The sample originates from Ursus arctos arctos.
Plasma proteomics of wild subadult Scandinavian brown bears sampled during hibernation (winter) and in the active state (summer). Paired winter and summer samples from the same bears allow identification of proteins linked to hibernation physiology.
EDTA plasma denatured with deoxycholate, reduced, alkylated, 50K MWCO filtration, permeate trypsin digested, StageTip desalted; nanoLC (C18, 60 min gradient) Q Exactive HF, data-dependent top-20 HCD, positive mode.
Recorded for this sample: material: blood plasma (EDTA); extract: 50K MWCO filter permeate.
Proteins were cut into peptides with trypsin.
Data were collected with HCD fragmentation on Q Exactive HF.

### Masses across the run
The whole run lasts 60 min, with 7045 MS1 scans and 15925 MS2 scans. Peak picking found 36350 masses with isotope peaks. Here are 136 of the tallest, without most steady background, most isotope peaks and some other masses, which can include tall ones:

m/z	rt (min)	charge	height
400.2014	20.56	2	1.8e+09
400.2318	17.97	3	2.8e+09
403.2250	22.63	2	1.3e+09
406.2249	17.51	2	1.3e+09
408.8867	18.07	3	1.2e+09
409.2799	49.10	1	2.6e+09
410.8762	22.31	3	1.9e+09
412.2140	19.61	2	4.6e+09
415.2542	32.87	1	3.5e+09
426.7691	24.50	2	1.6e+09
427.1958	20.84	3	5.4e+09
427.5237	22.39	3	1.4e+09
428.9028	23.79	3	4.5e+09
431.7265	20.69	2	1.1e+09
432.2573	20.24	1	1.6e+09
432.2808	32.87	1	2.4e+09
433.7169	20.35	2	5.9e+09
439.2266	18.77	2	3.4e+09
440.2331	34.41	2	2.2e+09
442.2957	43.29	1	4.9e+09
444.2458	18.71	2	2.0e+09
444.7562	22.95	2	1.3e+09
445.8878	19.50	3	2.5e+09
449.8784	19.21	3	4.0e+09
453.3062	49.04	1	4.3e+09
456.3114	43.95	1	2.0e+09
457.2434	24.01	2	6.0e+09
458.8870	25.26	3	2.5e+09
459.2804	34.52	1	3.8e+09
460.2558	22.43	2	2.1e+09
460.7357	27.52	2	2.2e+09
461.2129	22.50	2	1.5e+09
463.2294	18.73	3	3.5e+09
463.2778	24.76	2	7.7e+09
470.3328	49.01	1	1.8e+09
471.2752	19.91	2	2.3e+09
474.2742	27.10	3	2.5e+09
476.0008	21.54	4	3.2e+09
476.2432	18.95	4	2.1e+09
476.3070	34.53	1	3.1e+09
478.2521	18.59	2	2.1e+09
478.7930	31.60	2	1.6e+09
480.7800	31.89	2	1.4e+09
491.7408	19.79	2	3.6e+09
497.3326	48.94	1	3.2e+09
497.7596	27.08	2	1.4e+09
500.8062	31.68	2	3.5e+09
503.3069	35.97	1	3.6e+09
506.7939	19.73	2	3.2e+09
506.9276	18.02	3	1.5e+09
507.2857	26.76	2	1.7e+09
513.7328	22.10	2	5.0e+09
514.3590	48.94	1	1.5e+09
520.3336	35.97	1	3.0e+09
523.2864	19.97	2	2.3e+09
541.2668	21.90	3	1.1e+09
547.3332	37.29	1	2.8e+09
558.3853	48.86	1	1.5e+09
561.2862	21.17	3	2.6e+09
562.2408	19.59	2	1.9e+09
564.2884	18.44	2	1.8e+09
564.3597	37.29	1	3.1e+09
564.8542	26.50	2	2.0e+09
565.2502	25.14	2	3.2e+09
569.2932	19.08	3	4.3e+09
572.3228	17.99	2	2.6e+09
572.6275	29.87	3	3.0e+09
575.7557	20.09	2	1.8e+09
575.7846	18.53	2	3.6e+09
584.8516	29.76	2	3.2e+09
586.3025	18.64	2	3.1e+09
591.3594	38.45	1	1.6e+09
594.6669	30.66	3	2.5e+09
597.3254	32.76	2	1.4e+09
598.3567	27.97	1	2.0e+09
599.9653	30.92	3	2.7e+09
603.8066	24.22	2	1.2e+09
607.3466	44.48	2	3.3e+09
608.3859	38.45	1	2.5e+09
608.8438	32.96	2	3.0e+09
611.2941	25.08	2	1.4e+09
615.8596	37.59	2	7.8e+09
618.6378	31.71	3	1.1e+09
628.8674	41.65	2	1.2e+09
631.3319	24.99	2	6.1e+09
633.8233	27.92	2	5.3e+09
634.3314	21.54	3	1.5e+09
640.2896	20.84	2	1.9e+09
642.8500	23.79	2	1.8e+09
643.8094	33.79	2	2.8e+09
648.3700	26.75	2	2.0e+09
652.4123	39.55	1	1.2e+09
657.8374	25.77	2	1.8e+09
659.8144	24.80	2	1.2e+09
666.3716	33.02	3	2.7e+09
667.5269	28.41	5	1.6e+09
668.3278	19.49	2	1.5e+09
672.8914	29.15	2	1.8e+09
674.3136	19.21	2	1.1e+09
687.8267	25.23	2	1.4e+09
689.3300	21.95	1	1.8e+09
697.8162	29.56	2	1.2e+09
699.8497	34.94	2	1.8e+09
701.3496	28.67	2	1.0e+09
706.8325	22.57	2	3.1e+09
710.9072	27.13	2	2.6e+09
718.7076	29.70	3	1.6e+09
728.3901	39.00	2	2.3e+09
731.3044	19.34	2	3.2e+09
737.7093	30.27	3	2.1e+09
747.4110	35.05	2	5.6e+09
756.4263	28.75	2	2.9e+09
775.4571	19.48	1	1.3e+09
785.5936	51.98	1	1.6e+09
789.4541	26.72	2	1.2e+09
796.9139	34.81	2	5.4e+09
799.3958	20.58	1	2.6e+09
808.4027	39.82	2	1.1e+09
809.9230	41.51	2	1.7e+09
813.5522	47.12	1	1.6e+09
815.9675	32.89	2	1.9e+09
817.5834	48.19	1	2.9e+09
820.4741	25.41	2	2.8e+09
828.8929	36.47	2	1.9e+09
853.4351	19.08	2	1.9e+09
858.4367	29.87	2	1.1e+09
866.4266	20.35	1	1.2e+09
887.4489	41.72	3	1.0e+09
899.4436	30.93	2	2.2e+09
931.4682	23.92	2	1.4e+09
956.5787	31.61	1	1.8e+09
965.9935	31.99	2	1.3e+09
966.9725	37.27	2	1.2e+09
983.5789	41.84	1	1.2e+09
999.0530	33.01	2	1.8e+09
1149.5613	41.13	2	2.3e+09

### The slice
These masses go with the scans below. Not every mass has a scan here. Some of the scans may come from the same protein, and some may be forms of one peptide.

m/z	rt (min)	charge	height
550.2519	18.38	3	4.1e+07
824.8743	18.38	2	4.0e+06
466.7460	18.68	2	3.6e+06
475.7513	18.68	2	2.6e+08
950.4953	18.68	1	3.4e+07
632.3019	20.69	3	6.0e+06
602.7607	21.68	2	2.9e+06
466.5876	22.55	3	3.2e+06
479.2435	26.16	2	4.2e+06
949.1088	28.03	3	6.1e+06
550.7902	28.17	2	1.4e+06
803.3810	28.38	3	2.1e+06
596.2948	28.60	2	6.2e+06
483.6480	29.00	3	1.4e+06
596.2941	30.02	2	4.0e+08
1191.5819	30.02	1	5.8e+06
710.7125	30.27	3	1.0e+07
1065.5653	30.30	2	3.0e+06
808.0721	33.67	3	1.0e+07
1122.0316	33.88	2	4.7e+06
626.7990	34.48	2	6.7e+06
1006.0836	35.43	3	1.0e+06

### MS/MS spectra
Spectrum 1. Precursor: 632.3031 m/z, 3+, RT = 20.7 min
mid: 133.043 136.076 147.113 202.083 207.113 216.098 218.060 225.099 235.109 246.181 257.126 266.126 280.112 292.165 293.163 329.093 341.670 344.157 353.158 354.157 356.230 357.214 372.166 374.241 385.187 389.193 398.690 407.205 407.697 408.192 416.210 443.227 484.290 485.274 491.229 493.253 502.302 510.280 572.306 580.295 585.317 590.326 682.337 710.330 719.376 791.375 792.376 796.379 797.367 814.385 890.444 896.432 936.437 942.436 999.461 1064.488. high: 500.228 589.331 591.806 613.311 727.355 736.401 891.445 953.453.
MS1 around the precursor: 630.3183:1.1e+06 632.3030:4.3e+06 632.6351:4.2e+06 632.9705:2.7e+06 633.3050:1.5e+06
Proposed peptides:
1. FSHQLNSQGC[Carbamidomethyl]FSQQVK 99%
Assignments:
- 953.453: y8
- 736.401: y6
- 589.331: y5
- 500.228: b4
- 613.311: b5
- 727.355: b6
- 896.432: y7
- 147.113: y1
- 216.098: internal-SQ
- 407.697: b7(2+)
- 266.126: internal-HQ
- 814.385: b7
- 374.241: y3
- 344.157: internal-SQQ
- 133.043: C(cam) immonium
- 372.166: b3
- 246.181: y2
- 357.214: y3-NH3
- 485.274: y4-NH3
- 491.229: b9-H2O(2+)
- 502.302: y4
- 225.099: internal-SH
- 218.060: internal-GC[Carbamidomethyl]
- 1064.488: y9-NH3
- 796.379: b7-H2O
- 354.157: b3-H2O
- 356.230: y3-H2O
- 353.158: internal-SHQ
- 398.690: b7-H2O(2+)
- 443.227: internal-QLNS
- 710.330: b6-NH3
- 585.317: a5
- 202.083: internal-NS
- 207.113: a2
- 484.290: y4-H2O
- 493.253: internal-HQLN
- 999.461: b9
- 235.109: b2
- 572.306: y5-NH3
- 719.376: y6-NH3
- 797.367: b7-NH3
- 257.126: internal-QQ

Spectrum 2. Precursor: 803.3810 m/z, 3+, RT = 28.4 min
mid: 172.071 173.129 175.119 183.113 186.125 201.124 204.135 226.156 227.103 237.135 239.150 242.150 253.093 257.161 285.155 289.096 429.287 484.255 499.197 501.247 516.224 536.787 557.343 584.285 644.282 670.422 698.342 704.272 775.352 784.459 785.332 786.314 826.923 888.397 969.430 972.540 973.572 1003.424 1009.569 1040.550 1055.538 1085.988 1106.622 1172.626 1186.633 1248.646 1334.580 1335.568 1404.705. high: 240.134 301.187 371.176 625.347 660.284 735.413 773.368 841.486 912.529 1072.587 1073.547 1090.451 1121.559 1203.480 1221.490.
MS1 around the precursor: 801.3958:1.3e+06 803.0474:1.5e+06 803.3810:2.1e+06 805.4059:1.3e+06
Proposed peptides:
1. LYDHMIDDSMIC[Carbamidomethyl]AGNLQKPGK with an M+2 precursor 98%
Assignments:
- 301.187: y3
- 1090.451: b9
- 1221.490: b10
- 841.486: y8
- 1203.480: b10-H2O
- 912.529: y9
- 773.368: b6
- 660.284: b5
- 429.287: y4
- 1334.580: b11
- 204.135: y2
- 1003.424: b8
- 257.161: internal-QK
- 888.397: b7
- 557.343: y5
- 1055.538: y10-NH3
- 285.155: internal-GNL
- 289.096: internal-C[Carbamidomethyl]AG
- 784.459: y7
- 253.093: internal-DH
- 186.125: y2-H2O
- 670.422: y6
- 536.787: y10(2+)
- 242.150: internal-LQ
- 172.071: internal-GN
- 226.156: internal-KP

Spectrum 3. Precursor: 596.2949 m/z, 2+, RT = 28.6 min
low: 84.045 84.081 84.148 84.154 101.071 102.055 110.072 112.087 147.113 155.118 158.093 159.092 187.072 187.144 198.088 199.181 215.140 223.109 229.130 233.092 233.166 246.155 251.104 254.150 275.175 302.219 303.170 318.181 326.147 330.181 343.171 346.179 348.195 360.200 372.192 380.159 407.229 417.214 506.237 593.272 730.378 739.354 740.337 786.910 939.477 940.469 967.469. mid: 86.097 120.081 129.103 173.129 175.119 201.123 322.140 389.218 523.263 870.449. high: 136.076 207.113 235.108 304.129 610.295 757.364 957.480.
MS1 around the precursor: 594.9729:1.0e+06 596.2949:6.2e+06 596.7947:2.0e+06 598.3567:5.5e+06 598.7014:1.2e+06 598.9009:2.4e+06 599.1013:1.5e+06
Proposed peptides:
1. AYSLFSYNAR 99%
Assignments:
- 757.364: y6
- 136.076: Y immonium
- 207.113: a2
- 610.295: y5
- 304.129: b3-H2O
- 957.480: y8
- 235.108: b2
- 86.097: L/I immonium
- 322.140: b3
- 870.449: y7
- 120.081: F immonium
- 175.119: y1
- 173.129: internal-SL-CO
- 523.263: y4
- 201.123: internal-SL
- 343.171: y3-NH3
- 417.214: b4-H2O
- 251.104: internal-YS
- 739.354: y6-H2O
- 233.092: internal-YS-H2O
- 740.337: y6-NH3
- 360.200: y3
- 330.181: internal-SLF-H2O
- 158.093: y1-NH3
- 939.477: y8-H2O
- 348.195: internal-SLF
- 246.155: y2
- 223.109: internal-YS-CO
- 506.237: y4-NH3
- 112.087: R-NH3 immonium
- 593.272: y5-NH3
- 229.130: y2-NH3

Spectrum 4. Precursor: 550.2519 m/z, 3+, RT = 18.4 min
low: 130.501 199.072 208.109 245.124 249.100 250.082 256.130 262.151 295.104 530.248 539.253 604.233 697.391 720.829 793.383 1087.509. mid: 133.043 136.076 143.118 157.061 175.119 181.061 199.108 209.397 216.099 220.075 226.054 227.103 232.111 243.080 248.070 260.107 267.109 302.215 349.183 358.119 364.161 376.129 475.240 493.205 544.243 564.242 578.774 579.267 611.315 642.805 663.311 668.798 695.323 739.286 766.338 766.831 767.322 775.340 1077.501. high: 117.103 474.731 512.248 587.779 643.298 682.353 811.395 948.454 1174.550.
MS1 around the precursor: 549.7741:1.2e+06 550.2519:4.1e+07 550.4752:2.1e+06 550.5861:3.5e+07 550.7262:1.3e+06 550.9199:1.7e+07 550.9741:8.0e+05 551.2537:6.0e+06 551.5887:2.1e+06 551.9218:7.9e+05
Proposed peptides:
1. VC[Carbamidomethyl]SQPEHEAVYSSR 99%
Assignments:
- 1174.550: y10
- 587.779: y10(2+)
- 811.395: y7
- 682.353: y6
- 474.731: y8(2+)
- 948.454: y8
- 512.248: y4
- 643.298: y11-NH3(2+)
- 775.340: y13(2+)
- 260.107: b2
- 611.315: y5
- 216.099: internal-SQ
- 695.323: y12(2+)
- 232.111: a2
- 642.805: y11-H2O(2+)
- 1077.501: y9
- 358.119: internal-C[Carbamidomethyl]SQ-H2O
- 267.109: internal-EH
- 766.831: y13-NH3(2+)
- 133.043: C(cam) immonium
- 364.161: internal-PEH
- 376.129: internal-C[Carbamidomethyl]SQ
- 349.183: y3
- 175.119: y1
- 544.243: precursor-H2O(3+)
- 248.070: internal-C[Carbamidomethyl]S
- 564.242: internal-PEHEA
- 227.103: internal-PE
- 663.311: internal-PEHEAV
- 579.267: y10-NH3(2+)
- 578.774: y10-H2O(2+)
- 136.076: Y immonium
- 766.338: y13-H2O(2+)
- 493.205: internal-PEHE
- 199.108: internal-PE-CO
- 220.075: internal-C[Carbamidomethyl]S-CO
- 245.124: y2-NH3
- 262.151: y2
- 530.248: y9-H2O(2+)
- 793.383: y7-H2O
- 539.253: y9(2+)
- 249.100: internal-EH-H2O

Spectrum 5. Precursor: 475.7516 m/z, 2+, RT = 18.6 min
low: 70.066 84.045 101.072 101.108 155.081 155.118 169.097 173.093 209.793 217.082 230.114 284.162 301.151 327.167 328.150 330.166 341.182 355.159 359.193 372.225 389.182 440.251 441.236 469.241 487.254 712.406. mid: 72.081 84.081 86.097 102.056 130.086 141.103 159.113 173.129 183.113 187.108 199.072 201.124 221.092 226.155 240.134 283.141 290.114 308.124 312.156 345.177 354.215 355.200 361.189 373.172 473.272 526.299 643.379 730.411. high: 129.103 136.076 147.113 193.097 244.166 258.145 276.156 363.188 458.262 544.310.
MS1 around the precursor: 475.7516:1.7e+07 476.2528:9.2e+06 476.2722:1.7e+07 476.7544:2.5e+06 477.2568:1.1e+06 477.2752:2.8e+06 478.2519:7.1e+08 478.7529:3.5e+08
Proposed peptides:
1. GYSVATQPK 99%
Assignments:
- 193.097: a2
- 258.145: internal-SVA
- 244.166: y2
- 136.076: Y immonium
- 147.113: y1
- 544.310: y5
- 129.103: y1-H2O
- 221.092: b2
- 159.113: internal-SV-CO
- 730.411: y7
- 290.114: b3-H2O
- 240.134: internal-SVA-H2O
- 84.081: K-NH3 immonium
- 130.086: y1-NH3
- 187.108: internal-SV
- 473.272: y4
- 643.379: y6
- 308.124: b3
- 72.081: V immonium
- 355.200: y3-NH3
- 226.155: y2-H2O
- 354.215: y3-H2O
- 526.299: y5-H2O
- 283.141: internal-ATQ-H2O
- 101.072: Q immonium
- 230.114: internal-TQ
- 359.193: internal-SVAT
- 372.225: y3
- 301.151: internal-ATQ
- 70.066: P immonium
- 101.108: K immonium
- 327.167: internal-TQP
- 155.081: internal-AT-H2O
- 169.097: internal-SV-H2O
- 389.182: b4-H2O
- 84.045: Q-NH3 immonium
- 712.406: y7-H2O
- 173.093: internal-AT

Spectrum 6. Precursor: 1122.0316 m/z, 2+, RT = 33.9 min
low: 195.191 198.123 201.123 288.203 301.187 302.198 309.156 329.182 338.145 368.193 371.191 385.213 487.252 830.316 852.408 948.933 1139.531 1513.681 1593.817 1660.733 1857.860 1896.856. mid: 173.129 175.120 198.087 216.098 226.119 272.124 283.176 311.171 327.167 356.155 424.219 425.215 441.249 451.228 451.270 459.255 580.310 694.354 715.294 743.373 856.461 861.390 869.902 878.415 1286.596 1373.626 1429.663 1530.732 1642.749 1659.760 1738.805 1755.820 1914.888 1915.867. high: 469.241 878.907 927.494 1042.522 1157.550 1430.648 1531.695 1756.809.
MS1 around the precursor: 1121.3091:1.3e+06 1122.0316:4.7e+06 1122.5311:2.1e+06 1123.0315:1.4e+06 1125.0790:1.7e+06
Proposed peptides:
1. GGTLGTPQTGSEN[Deamidated]DALYEYLR 99%
Assignments:
- 1756.809: y15
- 878.907: y15(2+)
- 1531.695: y13
- 1042.522: y8
- 927.494: y7
- 1430.648: y12
- 469.241: b6-H2O
- 1157.550: y9
- 226.119: internal-PQ
- 1286.596: y10
- 743.373: y5
- 869.902: y15-H2O(2+)
- 1373.626: y11
- 216.098: b3
- 1914.888: y17
- 580.310: y4
- 327.167: internal-TPQ
- 175.120: y1
- 1738.805: y15-H2O
- 856.461: y6
- 451.270: y3
- 1659.760: y14
- 311.171: b4-H2O
- 198.087: b3-H2O
- 694.354: b8-H2O
- 459.255: a6
- 301.187: a4
- 368.193: b5-H2O
- 1139.531: y9-H2O
- 1513.681: y13-H2O
- 288.203: y2
- 198.123: internal-PQ-CO
- 1857.860: y16
- 487.252: b6
- 309.156: internal-TPQ-H2O
- 948.933: y17-H2O(2+)
- 1896.856: y17-H2O
- 329.182: b4

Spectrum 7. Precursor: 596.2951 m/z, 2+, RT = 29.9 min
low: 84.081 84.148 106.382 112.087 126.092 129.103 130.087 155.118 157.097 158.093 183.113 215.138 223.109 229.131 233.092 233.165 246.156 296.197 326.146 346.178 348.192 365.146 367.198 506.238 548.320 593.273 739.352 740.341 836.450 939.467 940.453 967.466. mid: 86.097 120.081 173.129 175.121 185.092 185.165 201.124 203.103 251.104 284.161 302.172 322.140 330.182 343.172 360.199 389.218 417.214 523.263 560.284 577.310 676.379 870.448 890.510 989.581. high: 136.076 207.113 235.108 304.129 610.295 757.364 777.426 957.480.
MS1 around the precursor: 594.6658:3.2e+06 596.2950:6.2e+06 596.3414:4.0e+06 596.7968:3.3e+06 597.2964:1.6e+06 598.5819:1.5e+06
Same precursor as scan 3. Recurring here: scan 3's y1, y2, y3, y4, y5, y6, y7 and y8.
Proposed peptides:
1. AYSLFSYNAR 99%
Assignments:
- 757.364: y6
- 207.113: a2
- 136.076: Y immonium
- 957.480: y8
- 610.295: y5
- 235.108: b2
- 304.129: b3-H2O
- 870.448: y7
- 322.140: b3
- 173.129: internal-SL-CO
- 86.097: L/I immonium
- 523.263: y4
- 120.081: F immonium
- 175.121: y1
- 201.124: internal-SL
- 343.172: y3-NH3
- 251.104: internal-YS
- 360.199: y3
- 417.214: b4-H2O
- 330.182: internal-SLF-H2O
- 740.341: y6-NH3
- 939.467: y8-H2O
- 739.352: y6-H2O
- 348.192: internal-SLF
- 158.093: y1-NH3
- 233.092: internal-YS-H2O
- 246.156: y2
- 223.109: internal-YS-CO
- 593.273: y5-NH3
- 940.453: y8-NH3
- 229.131: y2-NH3
- 506.238: y4-NH3
- 365.146: internal-SYN
- 183.113: internal-SL-H2O
- 112.087: R-NH3 immonium

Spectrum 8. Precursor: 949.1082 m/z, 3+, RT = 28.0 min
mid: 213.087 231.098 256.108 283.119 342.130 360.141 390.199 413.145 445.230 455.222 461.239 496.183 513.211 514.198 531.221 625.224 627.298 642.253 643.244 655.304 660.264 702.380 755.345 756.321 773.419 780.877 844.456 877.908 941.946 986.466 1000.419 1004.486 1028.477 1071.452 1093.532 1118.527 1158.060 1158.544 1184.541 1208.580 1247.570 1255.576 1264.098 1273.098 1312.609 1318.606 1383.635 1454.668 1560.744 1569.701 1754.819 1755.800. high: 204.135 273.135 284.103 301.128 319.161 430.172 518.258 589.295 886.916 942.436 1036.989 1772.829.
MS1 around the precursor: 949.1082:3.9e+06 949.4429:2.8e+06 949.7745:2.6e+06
Proposed peptides:
1. NWETEITAQPDGGKAENC[Carbamidomethyl]AALAGAAN[Deamidated]GK 99%
Assignments:
- 886.916: y19(2+)
- 273.135: a2
- 301.128: b2
- 1772.829: y19
- 204.135: y2
- 430.172: b3
- 518.258: y6
- 1036.989: y22(2+)
- 319.161: y3
- 589.295: y7
- 942.436: y20-NH3(2+)
- 284.103: b2-NH3
- 390.199: y4
- 1093.532: y23(2+)
- 702.380: y8
- 1318.606: y14
- 1208.580: y25(2+)
- 986.466: y21(2+)
- 642.253: b5-H2O
- 455.222: internal-PDGGK
- 1118.527: y12
- 780.877: y17(2+)
- 773.419: y9
- 1273.098: y26(2+)
- 660.264: b5
- 1255.576: b25-NH3(2+)
- 1560.744: y17
- 1184.541: b23-NH3(2+)
- 513.211: b4-H2O
- 877.908: y19-H2O(2+)
- 1247.570: y13
- 941.946: y20-H2O(2+)
- 531.221: b4
- 844.456: y10
- 514.198: b4-NH3
- 1158.060: y24(2+)
- 461.239: y5
- 1004.486: y11
- 1754.819: y19-H2O
- 1755.800: y19-NH3
- 231.098: internal-ET
- 755.345: b6-H2O
- 413.145: b3-NH3
- 360.141: internal-ETE
- 1028.477: y22-NH3(2+)
- 756.321: b6-NH3
- 342.130: internal-ETE-H2O
- 283.119: b2-H2O
- 213.087: internal-PD
- 445.230: internal-TEIT

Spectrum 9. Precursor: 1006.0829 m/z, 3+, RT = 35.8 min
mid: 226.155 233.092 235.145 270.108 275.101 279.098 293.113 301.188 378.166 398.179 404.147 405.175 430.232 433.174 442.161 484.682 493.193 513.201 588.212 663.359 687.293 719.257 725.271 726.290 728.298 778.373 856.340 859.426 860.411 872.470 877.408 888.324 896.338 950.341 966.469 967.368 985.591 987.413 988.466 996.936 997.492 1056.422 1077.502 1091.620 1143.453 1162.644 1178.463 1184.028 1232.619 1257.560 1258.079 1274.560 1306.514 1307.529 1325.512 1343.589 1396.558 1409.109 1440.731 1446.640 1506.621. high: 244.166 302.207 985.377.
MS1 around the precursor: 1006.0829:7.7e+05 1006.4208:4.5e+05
Proposed peptides:
1. VYDYYETDEFAIAEYSAPC[Carbamidomethyl]SQDHGNA with an M+1 precursor 99%
Assignments:
- 985.377: y9
- 493.193: y9(2+)
- 1143.453: y11
- 1396.558: b11
- 1178.463: b9
- 513.201: y5
- 1056.422: y10
- 378.166: b3
- 967.368: y9-H2O
- 728.298: y7
- 398.179: y4
- 235.145: a2
- 725.271: internal-PC[Carbamidomethyl]SQDH
- 1506.621: y14
- 1307.529: b10-H2O
- 1306.514: y12
- 888.324: y8
- 588.212: internal-PC[Carbamidomethyl]SQD
- 442.161: internal-YDY
- 1325.512: b10
- 484.682: y9-NH3(2+)
- 275.101: internal-YE-H2O
- 279.098: internal-YD
- 293.113: internal-YE

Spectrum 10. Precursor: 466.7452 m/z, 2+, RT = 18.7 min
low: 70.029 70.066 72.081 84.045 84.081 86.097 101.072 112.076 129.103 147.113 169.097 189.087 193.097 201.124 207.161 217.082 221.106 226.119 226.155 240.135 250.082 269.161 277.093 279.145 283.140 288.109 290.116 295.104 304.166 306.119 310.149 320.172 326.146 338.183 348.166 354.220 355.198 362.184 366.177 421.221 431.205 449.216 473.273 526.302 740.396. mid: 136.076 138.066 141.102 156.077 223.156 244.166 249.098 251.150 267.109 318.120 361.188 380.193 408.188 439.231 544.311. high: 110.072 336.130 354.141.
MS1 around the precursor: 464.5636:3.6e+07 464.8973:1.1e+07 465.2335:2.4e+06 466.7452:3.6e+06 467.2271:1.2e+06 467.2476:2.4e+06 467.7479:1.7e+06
Proposed peptides:
1. GYS[Dehydrated]VATQPK 35%
2. anything else 65%
Assignments:
- 244.166: y2
- 136.076: Y immonium
- 544.311: y5
- 193.097: a2
- 70.066: P immonium
- 129.103: y1-H2O
- 226.155: y2-H2O
- 84.081: K-NH3 immonium
- 473.273: y4
- 147.113: y1
- 355.198: y3-NH3
- 526.302: y5-H2O
- 72.081: V immonium
- 101.072: Q immonium
- 290.116: b3
- 84.045: Q-NH3 immonium

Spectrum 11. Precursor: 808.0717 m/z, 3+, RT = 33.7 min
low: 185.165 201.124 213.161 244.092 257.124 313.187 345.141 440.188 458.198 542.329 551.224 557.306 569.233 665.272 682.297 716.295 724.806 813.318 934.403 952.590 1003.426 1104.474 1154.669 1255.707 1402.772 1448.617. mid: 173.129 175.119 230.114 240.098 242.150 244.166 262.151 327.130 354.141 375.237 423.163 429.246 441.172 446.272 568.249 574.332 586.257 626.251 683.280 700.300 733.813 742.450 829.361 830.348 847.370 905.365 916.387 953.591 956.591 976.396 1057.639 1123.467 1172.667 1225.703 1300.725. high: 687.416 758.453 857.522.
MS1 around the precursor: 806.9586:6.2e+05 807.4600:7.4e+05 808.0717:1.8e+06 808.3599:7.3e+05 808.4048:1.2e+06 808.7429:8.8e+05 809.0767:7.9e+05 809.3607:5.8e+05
Proposed peptides:
1. QQNSQGGFSSTQDTVVALQALSR 99%
Assignments:
- 857.522: y8
- 758.453: y7
- 687.416: y6
- 1172.667: y11
- 574.332: y5
- 956.591: y9
- 1057.639: y10
- 446.272: y4
- 262.151: y2
- 175.119: y1
- 830.348: b8-NH3
- 173.129: internal-TV-CO
- 327.130: internal-TQD-H2O
- 847.370: b8
- 240.098: b2-NH3
- 441.172: b4-NH3
- 375.237: y3
- 242.150: internal-LQ
- 1300.725: y12
- 354.141: b3-NH3
- 683.280: b7-NH3
- 916.387: b9-H2O
- 700.300: b7
- 568.249: b5-H2O
- 829.361: b8-H2O
- 586.257: b5
- 626.251: b6-NH3
- 230.114: internal-TQ
- 429.246: y4-NH3
- 345.141: internal-TQD
- 934.403: b9
- 569.233: b5-NH3
- 257.124: b2
- 1003.426: b10-H2O
- 201.124: internal-TV
- 313.187: internal-ALQ
- 1104.474: b11-H2O
- 244.092: internal-QD
- 1448.617: b14-H2O
- 458.198: b4
- 557.306: y5-NH3
- 682.297: b7-H2O
- 440.188: b4-H2O

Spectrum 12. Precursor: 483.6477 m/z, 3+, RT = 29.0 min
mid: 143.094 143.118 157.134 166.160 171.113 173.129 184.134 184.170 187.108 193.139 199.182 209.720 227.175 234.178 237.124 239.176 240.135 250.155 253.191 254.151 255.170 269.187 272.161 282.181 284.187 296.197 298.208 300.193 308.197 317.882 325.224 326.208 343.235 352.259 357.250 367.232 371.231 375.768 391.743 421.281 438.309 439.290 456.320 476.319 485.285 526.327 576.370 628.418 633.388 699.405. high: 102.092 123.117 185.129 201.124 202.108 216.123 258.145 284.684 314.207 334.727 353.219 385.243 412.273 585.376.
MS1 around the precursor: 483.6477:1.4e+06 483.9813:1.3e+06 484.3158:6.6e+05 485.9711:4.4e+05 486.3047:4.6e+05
Proposed peptides: none found

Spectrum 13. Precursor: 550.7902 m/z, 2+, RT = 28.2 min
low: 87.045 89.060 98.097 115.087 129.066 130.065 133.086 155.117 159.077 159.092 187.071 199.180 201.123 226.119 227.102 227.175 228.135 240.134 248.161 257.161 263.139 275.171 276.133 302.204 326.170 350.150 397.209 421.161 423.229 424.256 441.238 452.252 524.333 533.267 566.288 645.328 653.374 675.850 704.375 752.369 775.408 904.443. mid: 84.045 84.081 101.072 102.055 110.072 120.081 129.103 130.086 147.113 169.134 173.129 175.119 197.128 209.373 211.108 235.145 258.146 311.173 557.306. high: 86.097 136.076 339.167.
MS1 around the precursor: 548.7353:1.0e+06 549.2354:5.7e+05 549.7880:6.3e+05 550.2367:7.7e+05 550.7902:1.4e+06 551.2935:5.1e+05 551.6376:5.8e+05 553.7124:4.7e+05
Proposed peptides:
1. [Delta:H(2)C(2)]-VAEAFPSPTR 40%
2. anything else 60%
Assignments:
- 120.081: F immonium
- 84.045: E-H2O immonium
- 557.306: y5
- 102.055: E immonium
- 175.119: y1
- 197.128: b2
- 169.134: a2
- 326.170: b3
- 904.443: y8
- 98.097: a1
- 704.375: y6
- 397.209: b4
- 775.408: y7

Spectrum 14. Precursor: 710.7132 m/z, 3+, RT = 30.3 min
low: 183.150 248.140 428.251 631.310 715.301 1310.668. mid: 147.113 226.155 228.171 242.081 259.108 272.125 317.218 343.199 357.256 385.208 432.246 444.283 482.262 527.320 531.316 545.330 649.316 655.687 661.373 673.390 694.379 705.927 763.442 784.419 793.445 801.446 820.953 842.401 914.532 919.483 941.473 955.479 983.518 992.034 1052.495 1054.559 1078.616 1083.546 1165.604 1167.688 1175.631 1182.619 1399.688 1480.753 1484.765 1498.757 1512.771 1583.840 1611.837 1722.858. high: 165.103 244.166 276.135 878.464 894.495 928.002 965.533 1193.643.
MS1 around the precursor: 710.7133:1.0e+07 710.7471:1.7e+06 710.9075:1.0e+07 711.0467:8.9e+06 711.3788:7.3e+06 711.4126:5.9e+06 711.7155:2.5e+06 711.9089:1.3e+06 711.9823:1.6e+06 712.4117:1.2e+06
Proposed peptides:
1. FQVDDDNRLLLQQTSLPK 99%
Assignments:
- 244.166: y2
- 276.135: b2
- 928.002: y16(2+)
- 878.464: y15(2+)
- 259.108: b2-NH3
- 226.155: y2-H2O
- 147.113: y1
- 705.927: y12(2+)
- 820.953: y14(2+)
- 801.446: y7
- 914.532: y8
- 763.442: y13(2+)
- 545.330: y5
- 673.390: y6
- 527.320: y5-H2O
- 444.283: y4
- 919.483: y16-NH3(2+)
- 784.419: y7-NH3
- 992.034: y17(2+)
- 248.140: a2
Looks chimeric with: VKDLATVYVDAVK [z=2] - b2 228.171, y3 317.218, b3 343.199, y4 432.246, y5 531.316, y6 694.379, y7 793.445, y8 894.495, y9 965.533, y10 1078.616, b11 1175.631, y11 1193.643

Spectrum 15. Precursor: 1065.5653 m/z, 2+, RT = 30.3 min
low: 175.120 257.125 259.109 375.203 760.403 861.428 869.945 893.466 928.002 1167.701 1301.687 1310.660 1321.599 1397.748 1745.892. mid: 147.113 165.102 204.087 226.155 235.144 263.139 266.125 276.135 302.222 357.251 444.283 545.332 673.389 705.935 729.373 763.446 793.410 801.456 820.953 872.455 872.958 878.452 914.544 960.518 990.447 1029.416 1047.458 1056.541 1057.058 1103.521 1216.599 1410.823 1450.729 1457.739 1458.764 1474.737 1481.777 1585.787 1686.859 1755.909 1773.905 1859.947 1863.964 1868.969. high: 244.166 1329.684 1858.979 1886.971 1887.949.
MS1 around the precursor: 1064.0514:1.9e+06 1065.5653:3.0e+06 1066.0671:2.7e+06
The same neutral mass as scan 14, in a different charge state and at about the same time. Shared peaks include scan 14's y5, y6, y7, y8, y12(2+), y13(2+), y14(2+) and y16(2+).
Proposed peptides:
1. FQVDDDNRLLLQQTSLPK 99%
Assignments:
- 244.166: y2
- 1886.971: b16
- 1858.979: a16
- 1329.684: b11
- 276.135: b2
- 1457.739: b12
- 1216.599: b10
- 226.155: y2-H2O
- 147.113: y1
- 1773.905: b15
- 705.935: y12(2+)
- 673.389: y6
- 1057.058: precursor-NH3(2+)
- 357.251: y3
- 1103.521: b9
- 801.456: y7
- 820.953: y14(2+)
- 990.447: b8
- 793.410: b13(2+)
- 1755.909: y15
- 1585.787: b13
- 763.446: y13(2+)
- 444.283: y4
- 545.332: y5
- 1410.823: y12
- 729.373: b12(2+)
- 1868.969: b16-H2O
- 914.544: y8
- 1686.859: b14
- 259.109: b2-NH3
- 1745.892: a15
- 257.125: internal-QQ
- 1301.687: a11
- 375.203: b3
- 869.945: y15-NH3(2+)
- 928.002: y16(2+)

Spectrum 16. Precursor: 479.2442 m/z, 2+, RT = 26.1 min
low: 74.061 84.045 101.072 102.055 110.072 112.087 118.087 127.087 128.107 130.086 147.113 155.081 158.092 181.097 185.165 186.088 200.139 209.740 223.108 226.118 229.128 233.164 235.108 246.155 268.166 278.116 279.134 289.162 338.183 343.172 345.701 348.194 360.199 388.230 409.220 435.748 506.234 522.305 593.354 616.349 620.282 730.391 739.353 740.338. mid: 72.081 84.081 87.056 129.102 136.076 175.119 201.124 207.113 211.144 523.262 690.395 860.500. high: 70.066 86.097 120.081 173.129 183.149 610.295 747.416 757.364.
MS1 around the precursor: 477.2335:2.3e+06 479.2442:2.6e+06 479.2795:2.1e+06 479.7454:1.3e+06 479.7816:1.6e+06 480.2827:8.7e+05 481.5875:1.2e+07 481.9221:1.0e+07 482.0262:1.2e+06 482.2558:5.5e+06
Compared with scan 3, the neutral mass is about 234.10 Da lighter. Shared peaks include that scan's y1, y2, y3, y4, y5 and y6.
Proposed peptides:
1. SLFSYNAR 99%
Assignments:
- 173.129: a2
- 120.081: F immonium
- 757.364: y6
- 610.295: y5
- 86.097: L/I immonium
- 201.124: b2
- 523.262: y4
- 175.119: y1
- 136.076: Y immonium
- 87.056: N immonium
- 207.113: internal-FS-CO
- 360.199: y3
- 235.108: internal-FS
- 739.353: y6-H2O
- 343.172: y3-NH3
- 158.092: y1-NH3
- 740.338: y6-NH3
- 246.155: y2
- 506.234: y4-NH3
- 186.088: internal-NA
- 112.087: R-NH3 immonium
- 348.194: b3
- 229.128: y2-NH3
- 278.116: internal-YN

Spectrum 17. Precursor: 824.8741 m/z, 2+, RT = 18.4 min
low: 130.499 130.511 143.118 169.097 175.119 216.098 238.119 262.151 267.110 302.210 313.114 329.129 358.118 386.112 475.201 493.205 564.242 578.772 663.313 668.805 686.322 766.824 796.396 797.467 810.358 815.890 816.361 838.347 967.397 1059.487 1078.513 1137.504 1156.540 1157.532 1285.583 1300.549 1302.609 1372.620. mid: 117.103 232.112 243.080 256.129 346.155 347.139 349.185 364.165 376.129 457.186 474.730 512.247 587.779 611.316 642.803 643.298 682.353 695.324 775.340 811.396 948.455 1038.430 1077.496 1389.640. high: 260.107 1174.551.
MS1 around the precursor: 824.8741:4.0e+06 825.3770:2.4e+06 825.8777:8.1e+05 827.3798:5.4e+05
Same neutral mass as scan 4, at another charge and at about the same time. Recurring here: scan 4's y7, y8, y8(2+), y9, y10, y10(2+), y12(2+) and y13(2+).
Proposed peptides:
1. VC[Carbamidomethyl]SQPEHEAVYSSR 99%
Assignments:
- 1174.551: y10
- 260.107: b2
- 587.779: y10(2+)
- 948.455: y8
- 1389.640: y12
- 682.353: y6
- 811.396: y7
- 512.247: y4
- 643.298: y11-NH3(2+)
- 775.340: y13(2+)
- 364.165: internal-PEH
- 347.139: b3
- 1077.496: y9
- 474.730: y8(2+)
- 695.324: y12(2+)
- 642.803: y11-H2O(2+)
- 232.112: a2
- 376.129: internal-C[Carbamidomethyl]SQ
- 349.185: y3
- 611.316: y5
- 457.186: b4-H2O
- 1038.430: b9
- 358.118: internal-C[Carbamidomethyl]SQ-H2O
- 329.129: b3-H2O
- 175.119: y1
- 816.361: precursor-NH3(2+)
- 475.201: b4
- 766.824: y13-NH3(2+)
- 216.098: internal-SQ
- 1137.504: b10
- 1302.609: y11
- 1157.532: y10-NH3
- 967.397: b8
- 1156.540: y10-H2O
- 1285.583: y11-NH3
- 1372.620: y12-NH3
- 663.313: internal-PEHEAV
- 838.347: b7
- 686.322: y12-H2O(2+)
- 267.110: internal-EH
- 262.151: y2
- 564.242: internal-PEHEA
- 493.205: internal-PEHE
- 1059.487: y9-H2O
- 578.772: y10-H2O(2+)
- 810.358: a7

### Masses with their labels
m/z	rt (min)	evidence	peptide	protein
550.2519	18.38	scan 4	VC[Carbamidomethyl]SQPEHEAVYSSR	Alpha-2-macroglobulin (A0A384CLK6)
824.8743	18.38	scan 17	VC[Carbamidomethyl]SQPEHEAVYSSR	Alpha-2-macroglobulin (A0A384CLK6)
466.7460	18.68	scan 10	GYS[Dehydrated]VATQPK (only a guess)	APCS, if the peptide is right
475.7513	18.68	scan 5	GYSVATQPK	APCS
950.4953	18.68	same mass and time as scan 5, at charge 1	GYSVATQPK	APCS
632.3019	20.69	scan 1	FSHQLNSQGC[Carbamidomethyl]FSQQVK	Alpha-2-macroglobulin (A0A384CLK6)
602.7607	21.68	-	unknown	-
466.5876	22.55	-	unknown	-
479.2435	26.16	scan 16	SLFSYNAR	APCS
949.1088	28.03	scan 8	NWETEITAQPDGGKAENC[Carbamidomethyl]AALAGAAN[Deamidated]GK	CLEC3B
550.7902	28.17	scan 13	[Delta:H(2)C(2)]-VAEAFPSPTR (only a guess)	APCS, if the peptide is right
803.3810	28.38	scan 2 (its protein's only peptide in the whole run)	LYDHMIDDSMIC[Carbamidomethyl]AGNLQKPGK with an M+2 precursor	HABP2 (rests on one peptide)
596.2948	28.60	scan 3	AYSLFSYNAR	APCS
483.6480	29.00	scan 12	unknown	-
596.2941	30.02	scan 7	AYSLFSYNAR	APCS
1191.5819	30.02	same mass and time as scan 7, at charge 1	AYSLFSYNAR	APCS
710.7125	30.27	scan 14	FQVDDDNRLLLQQTSLPK	Alpha-2-macroglobulin (A0A384CLK6)
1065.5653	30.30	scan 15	FQVDDDNRLLLQQTSLPK	Alpha-2-macroglobulin (A0A384CLK6)
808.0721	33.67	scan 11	QQNSQGGFSSTQDTVVALQALSR	Alpha-2-macroglobulin (A0A384CLK6)
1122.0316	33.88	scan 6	GGTLGTPQTGSEN[Deamidated]DALYEYLR	CLEC3B
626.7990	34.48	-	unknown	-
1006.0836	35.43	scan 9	VYDYYETDEFAIAEYSAPC[Carbamidomethyl]SQDHGNA with an M+1 precursor	Alpha-2-macroglobulin (A0A384CLK6)

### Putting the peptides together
- Scans 1, 4, 9, 11, 14, 15 and 17: 5 peptides of Alpha-2-macroglobulin (LOC103669158, A0A384CLK6, Ursus maritimus). These scans cover residues 315-330, 715-728, 1267-1289, 1316-1333 and 1475-1500 of its 1500 residues.
- Scans 3, 5, 7 and 16: 3 peptides of Pentraxin family member (APCS, A0A452RBJ4, Ursus americanus). These scans cover residues 65-74 and 141-149 of its 224 residues. Scans 10 and 13 may belong here too.
- Scans 6 and 8: 2 peptides of Tetranectin (CLEC3B, A0A384D5Y5, Ursus maritimus). These scans cover residues 102-122 and 156-183 of its 202 residues.